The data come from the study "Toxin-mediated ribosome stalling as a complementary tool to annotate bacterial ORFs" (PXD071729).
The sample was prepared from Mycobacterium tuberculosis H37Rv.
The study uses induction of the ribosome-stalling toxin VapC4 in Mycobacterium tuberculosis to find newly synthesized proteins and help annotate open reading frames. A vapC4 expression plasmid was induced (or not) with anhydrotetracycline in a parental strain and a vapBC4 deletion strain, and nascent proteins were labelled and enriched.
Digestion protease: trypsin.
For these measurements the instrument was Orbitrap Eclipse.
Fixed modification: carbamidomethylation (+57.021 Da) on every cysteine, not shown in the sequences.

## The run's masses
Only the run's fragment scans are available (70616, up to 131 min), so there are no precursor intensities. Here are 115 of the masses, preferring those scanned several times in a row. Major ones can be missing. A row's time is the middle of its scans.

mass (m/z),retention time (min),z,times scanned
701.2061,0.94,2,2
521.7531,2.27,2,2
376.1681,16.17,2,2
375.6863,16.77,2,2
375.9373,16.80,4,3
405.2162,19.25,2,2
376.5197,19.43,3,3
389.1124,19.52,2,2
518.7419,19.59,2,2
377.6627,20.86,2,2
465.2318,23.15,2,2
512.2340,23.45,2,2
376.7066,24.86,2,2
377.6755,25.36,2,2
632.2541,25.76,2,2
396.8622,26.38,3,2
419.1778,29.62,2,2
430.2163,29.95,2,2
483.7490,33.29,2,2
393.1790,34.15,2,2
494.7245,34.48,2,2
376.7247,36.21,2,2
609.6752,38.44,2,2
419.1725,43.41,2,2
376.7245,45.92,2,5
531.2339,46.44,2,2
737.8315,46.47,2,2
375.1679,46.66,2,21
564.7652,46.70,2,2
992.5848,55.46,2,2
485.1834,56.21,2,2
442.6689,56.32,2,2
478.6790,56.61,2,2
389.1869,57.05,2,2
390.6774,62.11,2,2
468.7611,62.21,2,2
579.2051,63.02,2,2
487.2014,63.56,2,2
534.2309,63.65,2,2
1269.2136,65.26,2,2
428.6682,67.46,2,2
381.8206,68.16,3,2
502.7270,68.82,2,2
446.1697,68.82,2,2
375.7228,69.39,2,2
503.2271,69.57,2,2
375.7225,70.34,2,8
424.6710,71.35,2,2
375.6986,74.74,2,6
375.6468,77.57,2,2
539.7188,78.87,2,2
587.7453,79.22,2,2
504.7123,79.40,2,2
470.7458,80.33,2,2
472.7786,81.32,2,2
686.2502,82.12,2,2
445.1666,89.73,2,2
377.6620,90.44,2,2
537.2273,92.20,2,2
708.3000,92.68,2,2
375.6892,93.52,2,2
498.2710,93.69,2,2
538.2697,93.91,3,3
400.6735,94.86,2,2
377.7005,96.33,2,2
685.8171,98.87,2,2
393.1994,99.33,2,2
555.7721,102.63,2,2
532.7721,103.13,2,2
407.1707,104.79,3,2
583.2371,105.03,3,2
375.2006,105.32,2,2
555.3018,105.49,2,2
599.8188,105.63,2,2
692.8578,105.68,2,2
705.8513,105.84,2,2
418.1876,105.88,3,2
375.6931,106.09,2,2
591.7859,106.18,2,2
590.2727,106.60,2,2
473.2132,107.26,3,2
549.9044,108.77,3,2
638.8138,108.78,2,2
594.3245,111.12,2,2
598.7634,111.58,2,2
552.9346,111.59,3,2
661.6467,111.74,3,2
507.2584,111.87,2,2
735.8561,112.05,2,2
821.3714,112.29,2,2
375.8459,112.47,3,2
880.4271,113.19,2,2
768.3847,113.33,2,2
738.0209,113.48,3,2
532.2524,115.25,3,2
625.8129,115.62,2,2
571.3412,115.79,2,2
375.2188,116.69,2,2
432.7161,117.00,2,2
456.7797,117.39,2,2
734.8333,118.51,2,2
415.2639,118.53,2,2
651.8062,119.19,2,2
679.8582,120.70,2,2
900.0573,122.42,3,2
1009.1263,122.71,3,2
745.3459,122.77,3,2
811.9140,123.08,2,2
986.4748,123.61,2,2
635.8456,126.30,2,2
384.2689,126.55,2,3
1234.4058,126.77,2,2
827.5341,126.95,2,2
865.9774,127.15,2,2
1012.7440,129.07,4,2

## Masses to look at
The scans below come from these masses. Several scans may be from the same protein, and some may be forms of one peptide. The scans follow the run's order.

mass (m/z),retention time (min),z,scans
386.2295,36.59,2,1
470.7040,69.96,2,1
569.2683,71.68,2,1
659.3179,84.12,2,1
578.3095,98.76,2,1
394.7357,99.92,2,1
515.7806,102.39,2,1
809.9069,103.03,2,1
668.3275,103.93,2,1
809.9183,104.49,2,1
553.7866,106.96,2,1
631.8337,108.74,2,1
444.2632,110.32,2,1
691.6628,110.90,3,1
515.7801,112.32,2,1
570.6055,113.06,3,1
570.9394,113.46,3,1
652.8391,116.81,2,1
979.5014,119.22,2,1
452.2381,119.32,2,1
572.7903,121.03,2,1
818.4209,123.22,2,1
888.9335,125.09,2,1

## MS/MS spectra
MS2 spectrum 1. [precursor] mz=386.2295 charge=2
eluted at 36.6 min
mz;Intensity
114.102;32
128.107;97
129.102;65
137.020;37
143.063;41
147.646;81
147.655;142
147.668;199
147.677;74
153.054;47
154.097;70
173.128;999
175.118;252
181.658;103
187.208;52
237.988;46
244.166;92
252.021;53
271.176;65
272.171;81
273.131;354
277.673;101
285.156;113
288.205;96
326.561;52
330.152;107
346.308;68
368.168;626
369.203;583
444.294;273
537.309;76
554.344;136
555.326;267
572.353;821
Annotated peaks: -
Putative peptide: no reliable match

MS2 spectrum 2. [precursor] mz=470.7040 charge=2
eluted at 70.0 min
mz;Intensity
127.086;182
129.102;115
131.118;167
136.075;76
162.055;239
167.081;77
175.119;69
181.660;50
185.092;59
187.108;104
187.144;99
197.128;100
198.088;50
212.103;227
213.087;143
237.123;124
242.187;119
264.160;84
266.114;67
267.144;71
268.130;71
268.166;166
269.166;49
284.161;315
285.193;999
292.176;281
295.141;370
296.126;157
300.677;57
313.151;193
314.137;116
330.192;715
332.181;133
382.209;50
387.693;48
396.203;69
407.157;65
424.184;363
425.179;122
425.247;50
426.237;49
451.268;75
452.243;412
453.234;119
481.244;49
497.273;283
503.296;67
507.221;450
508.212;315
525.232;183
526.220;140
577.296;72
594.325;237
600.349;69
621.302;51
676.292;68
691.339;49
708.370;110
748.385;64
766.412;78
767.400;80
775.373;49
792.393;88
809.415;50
Annotated peaks:
136.08,imm. Y
175.12,y1
237.12,a2
676.29,y5
Putative peptide: TYEDQER
ID confidence: moderate
From: Probable respiratory nitrate reductase (Beta chain) NarH (narH, O06560), if the peptide is right

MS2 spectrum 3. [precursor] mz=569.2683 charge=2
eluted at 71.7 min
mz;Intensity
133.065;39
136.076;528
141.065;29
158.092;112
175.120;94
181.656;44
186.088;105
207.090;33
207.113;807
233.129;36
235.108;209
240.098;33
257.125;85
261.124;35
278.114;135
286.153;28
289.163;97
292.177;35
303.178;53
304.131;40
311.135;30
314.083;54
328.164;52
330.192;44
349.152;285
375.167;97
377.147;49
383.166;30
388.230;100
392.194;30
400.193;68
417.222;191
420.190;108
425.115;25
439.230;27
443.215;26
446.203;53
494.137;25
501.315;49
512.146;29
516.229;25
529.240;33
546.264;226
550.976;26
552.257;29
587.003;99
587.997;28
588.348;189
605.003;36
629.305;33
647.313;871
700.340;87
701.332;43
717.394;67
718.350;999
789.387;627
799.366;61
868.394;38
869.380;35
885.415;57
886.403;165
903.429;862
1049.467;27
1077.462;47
Annotated peaks:
136.08,imm. Y
158.09,y1-NH3
175.12,y1
186.09,NA internal
207.11,a2
235.11,b2
257.13,NAA internal
278.11,YN internal
286.15,y2-NH3
303.18,y2
349.15,b3
392.19,a4
400.19,y3-NH3
417.22,y3
420.19,b4
443.22,y8-H2O++
529.24,y4-NH3
546.26,y4
629.31,y5-H2O
647.31,y5
700.34,y6-H2O
718.35,y6
789.39,y7
885.42,y8-H2O
886.40,y8-NH3
903.43,y8
1049.47,y9-NH3
Putative peptide: AYNAATENQR
ID confidence: very strong
From: Large ribosomal subunit protein uL11 (rplK, P9WHE5)

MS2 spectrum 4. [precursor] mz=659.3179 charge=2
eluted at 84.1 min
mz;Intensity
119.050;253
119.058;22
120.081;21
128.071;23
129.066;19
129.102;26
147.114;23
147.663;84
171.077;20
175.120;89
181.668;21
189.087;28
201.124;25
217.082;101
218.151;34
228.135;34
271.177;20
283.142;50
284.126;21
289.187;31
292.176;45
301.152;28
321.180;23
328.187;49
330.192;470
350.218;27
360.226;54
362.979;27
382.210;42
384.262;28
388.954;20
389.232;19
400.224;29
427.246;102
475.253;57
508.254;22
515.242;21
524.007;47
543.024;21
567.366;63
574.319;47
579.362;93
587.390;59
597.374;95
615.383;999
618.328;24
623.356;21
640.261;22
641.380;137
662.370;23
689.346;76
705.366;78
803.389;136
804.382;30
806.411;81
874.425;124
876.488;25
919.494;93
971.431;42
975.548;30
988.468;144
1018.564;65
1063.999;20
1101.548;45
Annotated peaks:
129.10,y1-H2O
147.11,y1
189.09,a2
201.12,y2-NH3
217.08,b2
218.15,y2
271.18,y3-H2O
289.19,y3
360.23,y4
475.25,y5
515.24,b5
574.32,y6
689.35,y7
803.39,y8
874.43,y9
971.43,y10-NH3
988.47,y10
1101.55,y11
Putative peptide: TDLNANDVDAAAK
ID confidence: very strong
From: Large ribosomal subunit protein uL11 (rplK, P9WHE5)

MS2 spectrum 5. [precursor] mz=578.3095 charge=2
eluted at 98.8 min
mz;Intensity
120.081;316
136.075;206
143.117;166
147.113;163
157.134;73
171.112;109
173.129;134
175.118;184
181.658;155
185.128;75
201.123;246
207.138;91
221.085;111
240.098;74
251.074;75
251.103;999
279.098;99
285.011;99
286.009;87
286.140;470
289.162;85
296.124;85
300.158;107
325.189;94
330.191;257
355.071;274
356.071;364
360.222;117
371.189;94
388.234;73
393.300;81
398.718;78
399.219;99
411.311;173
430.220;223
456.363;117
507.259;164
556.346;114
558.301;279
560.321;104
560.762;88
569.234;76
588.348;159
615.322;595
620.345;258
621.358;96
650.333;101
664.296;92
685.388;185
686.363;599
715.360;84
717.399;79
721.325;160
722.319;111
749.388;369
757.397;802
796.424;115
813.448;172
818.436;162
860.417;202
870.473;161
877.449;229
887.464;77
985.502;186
Annotated peaks:
143.12,a2
171.11,b2
175.12,y1
286.14,b3
371.19,ADIA internal
399.22,b4
558.30,y6
615.32,y7
686.36,y8
757.40,y9
870.47,y10
985.50,y11
Putative peptide: VADIAAGPGASAR
ID confidence: very strong
From: Possible transferase (Rv3729, O69696)
Likely co-fragmented peptide: DYQELM[+15.9949]NVK [z=2] - y1 147.11, b2 279.10, y3 360.22, y4 507.26, y5 620.35, y6 749.39, y7 877.45

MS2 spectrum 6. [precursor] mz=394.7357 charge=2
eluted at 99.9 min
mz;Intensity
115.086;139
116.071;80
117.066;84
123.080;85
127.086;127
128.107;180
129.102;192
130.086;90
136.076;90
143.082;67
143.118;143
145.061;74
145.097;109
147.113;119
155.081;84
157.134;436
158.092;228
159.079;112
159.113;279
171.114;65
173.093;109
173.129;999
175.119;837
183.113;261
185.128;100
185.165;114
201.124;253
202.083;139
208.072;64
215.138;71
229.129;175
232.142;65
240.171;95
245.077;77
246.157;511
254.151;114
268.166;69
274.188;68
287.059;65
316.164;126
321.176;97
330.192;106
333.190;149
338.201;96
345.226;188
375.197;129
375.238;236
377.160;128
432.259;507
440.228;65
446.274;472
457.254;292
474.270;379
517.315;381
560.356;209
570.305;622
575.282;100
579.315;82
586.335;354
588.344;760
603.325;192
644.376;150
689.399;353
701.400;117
Annotated peaks:
158.09,y1-NH3
173.13,a2
175.12,y1
183.11,b2-H2O
201.12,b2
232.14,y2
254.15,b3-H2O
316.16,y3-NH3
333.19,y3
446.27,y4
517.32,y5
588.34,y6
689.40,y7
Putative peptide: VTAALTGR
ID confidence: very strong
From: Histidinol dehydrogenase (hisD, P9WNW9)

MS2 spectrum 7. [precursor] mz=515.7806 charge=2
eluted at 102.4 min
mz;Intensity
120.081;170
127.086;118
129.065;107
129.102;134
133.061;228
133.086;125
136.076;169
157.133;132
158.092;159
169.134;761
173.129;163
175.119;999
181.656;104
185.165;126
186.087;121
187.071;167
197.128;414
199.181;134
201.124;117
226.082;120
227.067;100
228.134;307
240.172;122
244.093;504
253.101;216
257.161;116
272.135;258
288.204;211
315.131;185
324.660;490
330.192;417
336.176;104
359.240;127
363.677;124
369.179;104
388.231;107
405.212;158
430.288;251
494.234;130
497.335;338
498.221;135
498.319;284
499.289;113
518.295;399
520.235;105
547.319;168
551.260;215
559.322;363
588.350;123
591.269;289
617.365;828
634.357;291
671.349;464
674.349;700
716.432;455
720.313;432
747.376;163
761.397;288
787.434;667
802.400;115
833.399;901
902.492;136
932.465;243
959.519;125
Annotated peaks:
129.07,b2
158.09,a3
175.12,y1
186.09,b3
315.13,b4
405.21,y3
518.30,y4
617.37,y5
716.43,y6
902.49,y8
959.52,y9
Putative peptide: AGGEVVITER
ID confidence: very strong
From: Putative antitoxin VapB49 (vapB49, P9WF15)
Likely co-fragmented peptide: DQLDEAALR [z=2] - b2 244.09, y2 288.20, y3 359.24, y5 559.32, y6 674.35, y7 787.43

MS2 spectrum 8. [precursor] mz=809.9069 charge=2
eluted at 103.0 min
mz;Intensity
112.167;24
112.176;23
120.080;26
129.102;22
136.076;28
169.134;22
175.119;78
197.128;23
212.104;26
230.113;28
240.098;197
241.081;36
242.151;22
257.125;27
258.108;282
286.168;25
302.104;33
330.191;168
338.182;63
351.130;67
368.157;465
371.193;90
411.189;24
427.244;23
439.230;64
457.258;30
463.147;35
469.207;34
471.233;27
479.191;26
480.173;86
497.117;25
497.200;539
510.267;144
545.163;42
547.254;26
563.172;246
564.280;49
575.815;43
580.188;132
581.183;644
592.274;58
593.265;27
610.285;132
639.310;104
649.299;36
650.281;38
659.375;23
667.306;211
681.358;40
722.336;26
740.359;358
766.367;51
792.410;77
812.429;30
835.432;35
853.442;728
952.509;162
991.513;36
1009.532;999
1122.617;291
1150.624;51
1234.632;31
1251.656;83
Annotated peaks:
136.08,imm. Y
175.12,y1
212.10,a2
230.11,QE-CO internal
240.10,b2
257.13,QQ internal
258.11,QE internal
338.18,y2
351.13,b3-NH3
368.16,b3
371.19,QEL internal
439.23,y3
469.21,a4
479.19,b4-H2O
480.17,b4-NH3
497.20,b4
510.27,y4
592.27,b5-H2O
610.29,b5
639.31,y5
649.30,b6-H2O
650.28,b6-NH3
667.31,b6
681.36,y12-H2O++
740.36,y6
766.37,b7
835.43,y7-H2O
853.44,y7
952.51,y8
991.51,y9-H2O
1009.53,y9
1122.62,y10
1234.63,y11-NH3
1251.66,y11
Putative peptide: [-17.0265]-QQQELGVLTEATYR
ID confidence: very strong
From: Encapsulin nanocompartment protein Rv1762c (Rv1762c, O06797)

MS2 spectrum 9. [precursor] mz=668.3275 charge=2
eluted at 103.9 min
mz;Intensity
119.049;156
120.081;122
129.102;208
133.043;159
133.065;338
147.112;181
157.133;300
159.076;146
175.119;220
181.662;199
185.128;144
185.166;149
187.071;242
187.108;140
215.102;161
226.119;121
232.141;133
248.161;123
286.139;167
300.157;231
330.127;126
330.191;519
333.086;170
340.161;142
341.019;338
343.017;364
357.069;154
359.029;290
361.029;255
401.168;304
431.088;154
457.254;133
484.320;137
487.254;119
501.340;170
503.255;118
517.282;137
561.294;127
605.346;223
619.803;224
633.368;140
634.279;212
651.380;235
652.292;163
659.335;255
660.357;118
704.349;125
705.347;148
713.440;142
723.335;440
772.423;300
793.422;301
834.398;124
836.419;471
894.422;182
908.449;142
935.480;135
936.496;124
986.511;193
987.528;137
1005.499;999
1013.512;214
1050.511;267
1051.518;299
Annotated peaks:
129.10,y1-H2O
147.11,y1
159.08,a2
187.07,b2
248.16,y2
286.14,b3
330.13,DVD internal
401.17,b4
487.25,y4-H2O
634.28,y5-H2O
652.29,y5
659.34,y6-CH4SO
723.34,y6
772.42,y7-CH4SO
836.42,y7
935.48,y8
986.51,y9-CH4SO
1050.51,y9
1051.52,y9 M+1
Putative peptide: ADVDVLAM[+15.9949]QETK
ID confidence: very strong
From: Probable exodeoxyribonuclease III protein XthA (Exonuclease III) (EXO III) (AP endonuclease VI) (xthA, P96273)

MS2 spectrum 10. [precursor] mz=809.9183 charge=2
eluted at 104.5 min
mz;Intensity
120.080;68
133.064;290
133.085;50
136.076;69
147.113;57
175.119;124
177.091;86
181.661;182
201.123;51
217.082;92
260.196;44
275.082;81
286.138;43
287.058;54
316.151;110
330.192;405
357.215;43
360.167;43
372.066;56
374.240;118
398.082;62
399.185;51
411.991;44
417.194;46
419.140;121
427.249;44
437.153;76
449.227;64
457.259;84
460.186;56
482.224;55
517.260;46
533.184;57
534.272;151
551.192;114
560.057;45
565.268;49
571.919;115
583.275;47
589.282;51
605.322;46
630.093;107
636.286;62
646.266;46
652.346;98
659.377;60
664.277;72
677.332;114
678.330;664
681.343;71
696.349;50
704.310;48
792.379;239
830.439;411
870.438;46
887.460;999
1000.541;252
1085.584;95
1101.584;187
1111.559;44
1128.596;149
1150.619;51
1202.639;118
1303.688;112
Annotated peaks:
175.12,y1
217.08,b2
316.15,b3
399.19,b4-H2O
417.19,b4
605.32,y5
652.35,y13++
830.44,y8
870.44,y9-NH3
887.46,y9
1000.54,y10
1101.58,y11
1202.64,y12
1303.69,y13
Putative peptide: TDVTTTLGPGATVTER
ID confidence: very strong
From: Histidinol dehydrogenase (hisD, P9WNW9)

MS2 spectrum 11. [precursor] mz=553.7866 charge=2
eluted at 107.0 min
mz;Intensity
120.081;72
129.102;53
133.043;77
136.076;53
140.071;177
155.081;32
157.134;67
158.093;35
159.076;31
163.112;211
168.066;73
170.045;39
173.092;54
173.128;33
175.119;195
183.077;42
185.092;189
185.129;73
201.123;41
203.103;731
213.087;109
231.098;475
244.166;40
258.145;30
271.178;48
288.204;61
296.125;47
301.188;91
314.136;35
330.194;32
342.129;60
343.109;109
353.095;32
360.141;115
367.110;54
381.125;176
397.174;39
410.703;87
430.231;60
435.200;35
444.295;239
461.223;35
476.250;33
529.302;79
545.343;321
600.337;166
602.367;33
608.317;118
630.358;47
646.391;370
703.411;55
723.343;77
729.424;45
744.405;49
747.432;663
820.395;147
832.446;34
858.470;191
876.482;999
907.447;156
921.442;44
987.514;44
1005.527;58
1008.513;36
Annotated peaks:
158.09,y1-NH3
159.08,TG internal
175.12,y1
203.10,a2
213.09,b2-H2O
231.10,b2
258.15,TGV internal
271.18,y2-NH3
288.20,y2
342.13,b3-H2O
360.14,b3
430.23,y8-NH3++
444.30,y4
545.34,y5
646.39,y6
729.42,y7-H2O
747.43,y7
858.47,y8-H2O
876.48,y8
987.51,y9-H2O
1005.53,y9
Putative peptide: TEETTTGVLR
ID confidence: very strong
From: Adenosylhomocysteinase (ahcY, P9WGV3)

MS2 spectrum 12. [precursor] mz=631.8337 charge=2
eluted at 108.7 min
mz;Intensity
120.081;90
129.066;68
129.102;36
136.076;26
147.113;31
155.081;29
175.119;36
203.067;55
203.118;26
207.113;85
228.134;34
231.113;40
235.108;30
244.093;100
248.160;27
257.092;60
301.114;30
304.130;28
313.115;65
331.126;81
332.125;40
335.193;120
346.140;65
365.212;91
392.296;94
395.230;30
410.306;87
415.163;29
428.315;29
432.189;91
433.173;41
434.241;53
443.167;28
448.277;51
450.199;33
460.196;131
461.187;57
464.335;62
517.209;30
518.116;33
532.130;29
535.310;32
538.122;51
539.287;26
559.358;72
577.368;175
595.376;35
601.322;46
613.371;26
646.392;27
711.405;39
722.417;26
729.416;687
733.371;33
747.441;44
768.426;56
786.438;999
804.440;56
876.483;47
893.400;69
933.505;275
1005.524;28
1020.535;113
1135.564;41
Relative to scan 11, this peptide measures about 156.09 Da heavier. Shared peaks include scan 11's y1, y6, y7, y8 and y9.
Annotated peaks:
129.10,a2
175.12,y1
646.39,y6
747.44,y7
876.48,y8
1005.52,y9
Putative peptide: GVTEETTTGVLR
ID confidence: strong
From: Adenosylhomocysteinase (ahcY, P9WGV3)
Likely co-fragmented peptide: GADSFGPPSISTK [z=2] - b2 129.07, y1 147.11, b3 244.09, y2 248.16, b4 331.13, y3 335.19, y4 448.28, y5 535.31, y7 729.42, y8 786.44, y9 933.51, y10 1020.54, y11 1135.56

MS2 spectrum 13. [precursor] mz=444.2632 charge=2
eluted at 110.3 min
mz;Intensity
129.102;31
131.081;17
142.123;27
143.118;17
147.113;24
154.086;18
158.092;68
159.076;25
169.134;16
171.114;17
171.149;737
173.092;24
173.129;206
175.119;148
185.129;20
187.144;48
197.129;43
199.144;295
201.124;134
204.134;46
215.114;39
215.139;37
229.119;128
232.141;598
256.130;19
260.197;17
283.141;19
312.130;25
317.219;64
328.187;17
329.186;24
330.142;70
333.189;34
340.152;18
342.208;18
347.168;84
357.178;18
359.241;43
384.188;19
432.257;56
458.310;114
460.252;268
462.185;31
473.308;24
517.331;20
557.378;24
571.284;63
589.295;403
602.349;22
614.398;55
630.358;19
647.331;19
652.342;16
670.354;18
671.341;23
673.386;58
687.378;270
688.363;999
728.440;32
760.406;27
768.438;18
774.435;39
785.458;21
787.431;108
Annotated peaks:
129.10,y1-H2O
147.11,y1
187.14,a2
197.13,b2-H2O
204.13,y2
215.14,b2
317.22,y3
473.31,y5
602.35,y6
673.39,y7
774.44,y8
Putative peptide: LTAEGVIGK
ID confidence: strong
From: Putative antitoxin VapB49 (vapB49, P9WF15)

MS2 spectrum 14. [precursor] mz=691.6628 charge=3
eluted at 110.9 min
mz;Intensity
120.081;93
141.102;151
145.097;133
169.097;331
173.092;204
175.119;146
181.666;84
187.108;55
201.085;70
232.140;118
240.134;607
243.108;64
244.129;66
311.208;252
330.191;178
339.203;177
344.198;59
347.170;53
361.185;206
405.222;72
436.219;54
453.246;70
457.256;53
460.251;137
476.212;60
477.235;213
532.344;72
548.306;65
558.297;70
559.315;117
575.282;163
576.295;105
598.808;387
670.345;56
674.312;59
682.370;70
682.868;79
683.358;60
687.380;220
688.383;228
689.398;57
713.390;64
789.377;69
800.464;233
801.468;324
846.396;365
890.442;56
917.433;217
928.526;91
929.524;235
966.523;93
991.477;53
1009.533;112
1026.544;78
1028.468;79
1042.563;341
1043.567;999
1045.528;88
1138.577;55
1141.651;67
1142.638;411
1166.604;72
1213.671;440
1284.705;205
Annotated peaks:
169.10,b2-H2O
175.12,y1
187.11,b2
232.14,y2
347.17,y3
476.21,y4
575.28,y5
713.39,b7
789.38,y7
846.40,y8
917.43,y9
1028.47,y10-NH3
Putative peptide: VSNADLLDAEQAGVDVEDGR
ID confidence: very strong
From: Mycothione reductase (mtr, P9WHH3)

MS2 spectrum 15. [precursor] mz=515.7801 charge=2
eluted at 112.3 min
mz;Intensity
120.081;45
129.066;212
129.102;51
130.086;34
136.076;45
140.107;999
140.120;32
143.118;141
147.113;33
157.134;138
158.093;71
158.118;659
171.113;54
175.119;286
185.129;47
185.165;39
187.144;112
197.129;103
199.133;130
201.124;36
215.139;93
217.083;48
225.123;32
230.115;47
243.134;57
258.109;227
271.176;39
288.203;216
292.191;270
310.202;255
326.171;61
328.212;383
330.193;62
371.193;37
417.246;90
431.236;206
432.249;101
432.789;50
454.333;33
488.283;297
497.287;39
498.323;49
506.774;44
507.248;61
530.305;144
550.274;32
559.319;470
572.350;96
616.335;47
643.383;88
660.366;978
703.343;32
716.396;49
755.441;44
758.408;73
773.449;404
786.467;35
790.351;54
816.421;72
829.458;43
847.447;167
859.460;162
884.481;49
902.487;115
Annotated peaks:
129.07,b2
158.09,y1-NH3
175.12,y1
230.12,a3
258.11,b3
271.18,y2-NH3
288.20,y2
371.19,b4
417.25,y3
488.28,y4
506.77,p-H2O++
559.32,y5
660.37,y6
755.44,y7-H2O
773.45,y7
884.48,y8-H2O
902.49,y8
Putative peptide: GAELTAAELR
ID confidence: very strong
From: Histidinol dehydrogenase (hisD, P9WNW9)

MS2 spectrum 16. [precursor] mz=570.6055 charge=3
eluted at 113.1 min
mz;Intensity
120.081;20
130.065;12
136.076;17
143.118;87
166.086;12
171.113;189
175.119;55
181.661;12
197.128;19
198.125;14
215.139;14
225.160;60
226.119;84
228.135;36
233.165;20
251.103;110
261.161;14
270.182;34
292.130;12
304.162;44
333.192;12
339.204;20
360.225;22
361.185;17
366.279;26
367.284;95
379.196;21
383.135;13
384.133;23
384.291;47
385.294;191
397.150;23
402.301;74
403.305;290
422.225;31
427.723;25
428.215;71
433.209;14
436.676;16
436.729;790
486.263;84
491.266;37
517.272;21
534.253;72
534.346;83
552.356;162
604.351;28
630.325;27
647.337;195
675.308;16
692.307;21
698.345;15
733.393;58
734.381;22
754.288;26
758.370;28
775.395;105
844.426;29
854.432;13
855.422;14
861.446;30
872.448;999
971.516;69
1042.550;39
Annotated peaks:
228.14,b3
333.19,y2
630.33,y5
692.31,y12++
Putative peptide: AGVVPPAEEDDPAEWK
ID confidence: strong
From: Adenosylhomocysteinase (ahcY, P9WGV3)
Likely co-fragmented peptide: VAVPQLTEER [z=2] - b2 171.11, y1 175.12, b3 270.18, y2 304.16, y4 534.25, y5 647.34, y6 775.40, y7 872.45, y8 971.52, y9 1042.55

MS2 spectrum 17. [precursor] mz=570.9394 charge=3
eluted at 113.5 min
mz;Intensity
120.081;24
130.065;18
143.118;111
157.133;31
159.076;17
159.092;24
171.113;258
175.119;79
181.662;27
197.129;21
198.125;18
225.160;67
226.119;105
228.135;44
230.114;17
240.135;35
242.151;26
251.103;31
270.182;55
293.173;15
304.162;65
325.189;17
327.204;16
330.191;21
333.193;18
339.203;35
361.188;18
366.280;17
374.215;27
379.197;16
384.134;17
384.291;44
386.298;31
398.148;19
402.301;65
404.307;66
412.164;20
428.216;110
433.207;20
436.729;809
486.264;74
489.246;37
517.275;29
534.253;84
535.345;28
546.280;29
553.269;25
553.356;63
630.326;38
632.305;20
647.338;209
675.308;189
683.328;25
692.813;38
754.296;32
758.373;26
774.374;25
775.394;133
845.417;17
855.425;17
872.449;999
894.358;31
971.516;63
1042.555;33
Annotated peaks:
159.09,imm. W
228.14,b3
327.20,b4
333.19,y2
630.33,y5
Putative peptide: AGVVPPAEEDDPAEWK with an M+1 precursor
ID confidence: very weak
From: Adenosylhomocysteinase (ahcY, P9WGV3), if the peptide is right

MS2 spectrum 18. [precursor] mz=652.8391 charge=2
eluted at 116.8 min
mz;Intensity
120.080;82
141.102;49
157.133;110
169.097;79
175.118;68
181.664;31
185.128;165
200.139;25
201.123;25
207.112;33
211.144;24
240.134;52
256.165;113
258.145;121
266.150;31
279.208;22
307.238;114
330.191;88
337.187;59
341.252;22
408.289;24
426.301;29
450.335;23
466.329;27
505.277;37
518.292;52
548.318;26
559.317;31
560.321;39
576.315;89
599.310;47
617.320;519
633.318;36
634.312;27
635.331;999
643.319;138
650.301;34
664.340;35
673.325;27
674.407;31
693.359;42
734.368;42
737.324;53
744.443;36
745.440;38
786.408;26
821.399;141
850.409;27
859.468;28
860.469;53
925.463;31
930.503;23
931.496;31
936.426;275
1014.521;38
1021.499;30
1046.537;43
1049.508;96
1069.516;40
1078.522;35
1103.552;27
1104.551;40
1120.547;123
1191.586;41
Annotated peaks:
157.13,a2
175.12,y1
185.13,b2
256.17,b3
518.29,y4
633.32,y5
734.37,y6
821.40,y7
936.43,y8
1049.51,y9
1120.55,y10
1191.59,y11
Putative peptide: LAALDSTDTLER
ID confidence: very strong
From: Putative antitoxin VapB49 (vapB49, P9WF15)

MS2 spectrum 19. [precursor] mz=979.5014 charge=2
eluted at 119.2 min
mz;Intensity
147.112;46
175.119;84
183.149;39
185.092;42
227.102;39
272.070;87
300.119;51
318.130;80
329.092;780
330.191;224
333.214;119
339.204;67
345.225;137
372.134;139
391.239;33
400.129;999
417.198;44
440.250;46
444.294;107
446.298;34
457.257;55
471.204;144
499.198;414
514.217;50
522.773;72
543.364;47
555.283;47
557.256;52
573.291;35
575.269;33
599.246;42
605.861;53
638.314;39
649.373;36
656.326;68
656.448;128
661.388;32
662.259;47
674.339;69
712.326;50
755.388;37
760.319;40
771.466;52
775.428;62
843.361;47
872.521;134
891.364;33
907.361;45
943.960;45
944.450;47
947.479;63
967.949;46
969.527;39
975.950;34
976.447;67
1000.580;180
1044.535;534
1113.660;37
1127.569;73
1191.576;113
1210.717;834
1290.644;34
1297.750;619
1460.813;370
Annotated peaks: -
Putative peptide: unidentified

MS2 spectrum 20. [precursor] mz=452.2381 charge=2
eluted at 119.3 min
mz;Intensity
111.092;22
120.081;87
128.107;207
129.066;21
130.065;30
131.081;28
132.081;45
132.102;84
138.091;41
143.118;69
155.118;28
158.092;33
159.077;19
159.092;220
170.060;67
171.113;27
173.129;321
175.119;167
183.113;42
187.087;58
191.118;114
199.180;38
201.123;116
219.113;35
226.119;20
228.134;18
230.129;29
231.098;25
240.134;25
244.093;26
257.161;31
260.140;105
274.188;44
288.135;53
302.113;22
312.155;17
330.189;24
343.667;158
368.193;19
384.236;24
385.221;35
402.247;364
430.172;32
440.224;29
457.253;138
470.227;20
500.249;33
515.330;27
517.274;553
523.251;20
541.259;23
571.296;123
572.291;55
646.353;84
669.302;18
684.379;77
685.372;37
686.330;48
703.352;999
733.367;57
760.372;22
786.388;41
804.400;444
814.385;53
Annotated peaks:
158.09,y1-NH3
159.09,imm. W
173.13,a2
175.12,y1
183.11,b2-H2O
201.12,b2
228.13,QV internal
244.09,DQ internal
257.16,y2-NH3
260.14,TW-CO internal
274.19,y2
288.14,TW internal
302.11,WD internal
343.67,y5-NH3++
384.24,y3-H2O
385.22,y3-NH3
402.25,y3
430.17,WDQ internal
500.25,y4-NH3
517.27,y4
686.33,y5-NH3
703.35,y5
786.39,y6-H2O
804.40,y6
Putative peptide: VTWDQVR
ID confidence: very strong
From: Large ribosomal subunit protein uL11 (rplK, P9WHE5)

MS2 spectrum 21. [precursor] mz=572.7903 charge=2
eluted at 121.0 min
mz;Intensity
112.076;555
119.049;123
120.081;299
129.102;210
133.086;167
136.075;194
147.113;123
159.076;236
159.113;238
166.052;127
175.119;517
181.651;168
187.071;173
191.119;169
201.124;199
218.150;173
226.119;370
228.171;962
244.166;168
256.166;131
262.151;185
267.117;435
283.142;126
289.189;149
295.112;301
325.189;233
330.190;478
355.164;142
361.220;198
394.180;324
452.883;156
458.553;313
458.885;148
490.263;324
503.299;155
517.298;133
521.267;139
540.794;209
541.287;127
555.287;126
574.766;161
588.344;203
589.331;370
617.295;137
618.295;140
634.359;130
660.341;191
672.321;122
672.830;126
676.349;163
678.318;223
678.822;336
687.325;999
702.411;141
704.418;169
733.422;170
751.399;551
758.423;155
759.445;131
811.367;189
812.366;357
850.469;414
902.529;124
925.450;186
Annotated peaks:
120.08,imm. F
129.10,y1-H2O
136.08,imm. Y
147.11,y1
201.12,y2-NH3
218.15,y2
267.12,a2
295.11,b2
394.18,b3
490.26,y9-H2O++
517.30,y5
540.79,p-CH4SO++
751.40,y7
850.47,y8
Putative peptide: M[+15.9949]FVYAAEVAK
ID confidence: very strong
From: Mycothione reductase (mtr, P9WHH3)

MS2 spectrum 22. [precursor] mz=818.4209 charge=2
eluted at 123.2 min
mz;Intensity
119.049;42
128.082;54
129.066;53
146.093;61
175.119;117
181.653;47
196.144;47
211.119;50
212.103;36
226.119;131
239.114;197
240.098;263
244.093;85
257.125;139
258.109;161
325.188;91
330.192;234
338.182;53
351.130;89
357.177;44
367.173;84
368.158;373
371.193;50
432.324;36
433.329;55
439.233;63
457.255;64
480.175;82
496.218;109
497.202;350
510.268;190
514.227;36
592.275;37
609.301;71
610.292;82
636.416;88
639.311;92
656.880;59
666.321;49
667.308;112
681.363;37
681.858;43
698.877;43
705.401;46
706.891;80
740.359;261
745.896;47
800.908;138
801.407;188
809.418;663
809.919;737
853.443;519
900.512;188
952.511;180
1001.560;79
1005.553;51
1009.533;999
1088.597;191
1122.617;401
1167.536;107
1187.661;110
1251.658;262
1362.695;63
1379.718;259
Relative to scan 8, the neutral mass is about 17.03 Da heavier. The peaks in common include scan 8's y4, y5, y6, y7, y8, y9, y10 and y11. Shifted by that mass: scan 8's b2 to 257.13, b4 to 514.23.
Annotated peaks:
175.12,y1
239.11,b2-H2O
240.10,b2-NH3
257.13,b2
258.11,QE internal
338.18,y2
367.17,b3-H2O
368.16,b3-NH3
371.19,QEL internal
439.23,y3
496.22,b4-H2O
497.20,b4-NH3
510.27,y4
514.23,b4
609.30,b5-H2O
639.31,y5
666.32,b6-H2O
667.31,b6-NH3
681.36,y12-H2O++
740.36,y6
809.42,p-H2O++
809.92,p-H2O++ M+1
853.44,y7
952.51,y8
1009.53,y9
1122.62,y10
1251.66,y11
1362.70,y12-NH3
1379.72,y12
Putative peptide: QQQELGVLTEATYR
ID confidence: very strong
From: Encapsulin nanocompartment protein Rv1762c (Rv1762c, O06797)

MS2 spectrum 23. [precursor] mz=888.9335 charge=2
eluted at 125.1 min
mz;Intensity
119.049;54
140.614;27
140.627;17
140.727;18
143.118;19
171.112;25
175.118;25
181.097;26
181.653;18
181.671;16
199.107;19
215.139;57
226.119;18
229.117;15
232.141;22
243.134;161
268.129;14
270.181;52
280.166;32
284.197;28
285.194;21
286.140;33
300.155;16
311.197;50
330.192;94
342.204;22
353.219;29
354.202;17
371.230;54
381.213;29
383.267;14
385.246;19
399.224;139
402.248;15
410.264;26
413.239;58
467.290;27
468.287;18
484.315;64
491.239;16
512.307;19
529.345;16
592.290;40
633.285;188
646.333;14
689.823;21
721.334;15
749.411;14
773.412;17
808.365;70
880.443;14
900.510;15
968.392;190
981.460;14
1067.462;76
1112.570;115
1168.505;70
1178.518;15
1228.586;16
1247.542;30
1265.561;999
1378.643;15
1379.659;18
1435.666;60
Annotated peaks:
143.12,GL-CO internal
171.11,GL internal
175.12,y1
181.10,PT-H2O internal
199.11,PT internal
215.14,a2
229.12,EV internal
232.14,y2
243.13,b2
268.13,EVG-H2O internal
270.18,VGL internal
286.14,EVG internal
342.20,b3
371.23,a4
381.21,b4-H2O
399.22,b4
484.32,a5
491.24,y4
512.31,b5
592.29,y5
633.29,y11++
689.82,y12++
721.33,y6
808.37,y7
968.39,y8
1067.46,y9
1168.51,y10
1247.54,y11-H2O
1265.56,y11
1378.64,y12
1435.67,y13
Putative peptide: IEVGLPTVCSETCVGR
ID confidence: very strong
From: Probable respiratory nitrate reductase (Beta chain) NarH (narH, O06560)

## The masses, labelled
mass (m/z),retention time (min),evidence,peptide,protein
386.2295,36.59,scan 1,unlabelled,-
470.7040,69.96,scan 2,TYEDQER (uncertain),"narH, if the peptide is right"
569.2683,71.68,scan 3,AYNAATENQR,rplK
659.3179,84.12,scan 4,TDLNANDVDAAAK,rplK
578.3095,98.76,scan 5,VADIAAGPGASAR,Possible transferase (O69696)
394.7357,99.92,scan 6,VTAALTGR,hisD
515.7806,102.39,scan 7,AGGEVVITER,vapB49
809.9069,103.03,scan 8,[-17.0265]-QQQELGVLTEATYR,Rv1762c
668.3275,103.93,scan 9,ADVDVLAM[+15.9949]QETK,xthA
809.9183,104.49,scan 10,TDVTTTLGPGATVTER,hisD
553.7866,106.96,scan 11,TEETTTGVLR,ahcY
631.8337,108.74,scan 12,GVTEETTTGVLR,ahcY
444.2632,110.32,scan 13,LTAEGVIGK,vapB49
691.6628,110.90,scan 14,VSNADLLDAEQAGVDVEDGR,mtr
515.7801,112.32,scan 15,GAELTAAELR,hisD
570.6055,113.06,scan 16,AGVVPPAEEDDPAEWK,ahcY
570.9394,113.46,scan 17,AGVVPPAEEDDPAEWK with an M+1 precursor (only a guess),"ahcY, if the peptide is right"
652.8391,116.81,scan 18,LAALDSTDTLER,vapB49
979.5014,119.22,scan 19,unlabelled,-
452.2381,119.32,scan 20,VTWDQVR,rplK
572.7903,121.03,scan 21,M[+15.9949]FVYAAEVAK,mtr
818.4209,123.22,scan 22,QQQELGVLTEATYR,Rv1762c
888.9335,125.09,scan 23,IEVGLPTVCSETCVGR,narH

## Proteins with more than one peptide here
- Scans 3, 4 and 20: 3 peptides of Large ribosomal subunit protein uL11 (rplK, P9WHE5). These scans cover residues 43-52, 102-108 and 116-128 of its 142 residues.
- Scans 6, 10 and 15: 3 peptides of Histidinol dehydrogenase (hisD, P9WNW9). These scans cover residues 15-24, 110-125 and 311-318 of its 444 residues.
- Scans 7, 13 and 18: 3 peptides of Putative antitoxin VapB49 (vapB49, P9WF15). These scans cover residues 85-94 and 101-121 of its 150 residues.
- Scans 11, 12 and 16: 3 peptides of Adenosylhomocysteinase (ahcY, P9WGV3). These scans cover residues 173-188 and 214-225 of its 495 residues. Scan 17 may belong here too.
- Scans 14 and 21: 2 peptides of Mycothione reductase (mtr, P9WHH3). These scans cover residues 49-58 and 267-286 of its 459 residues.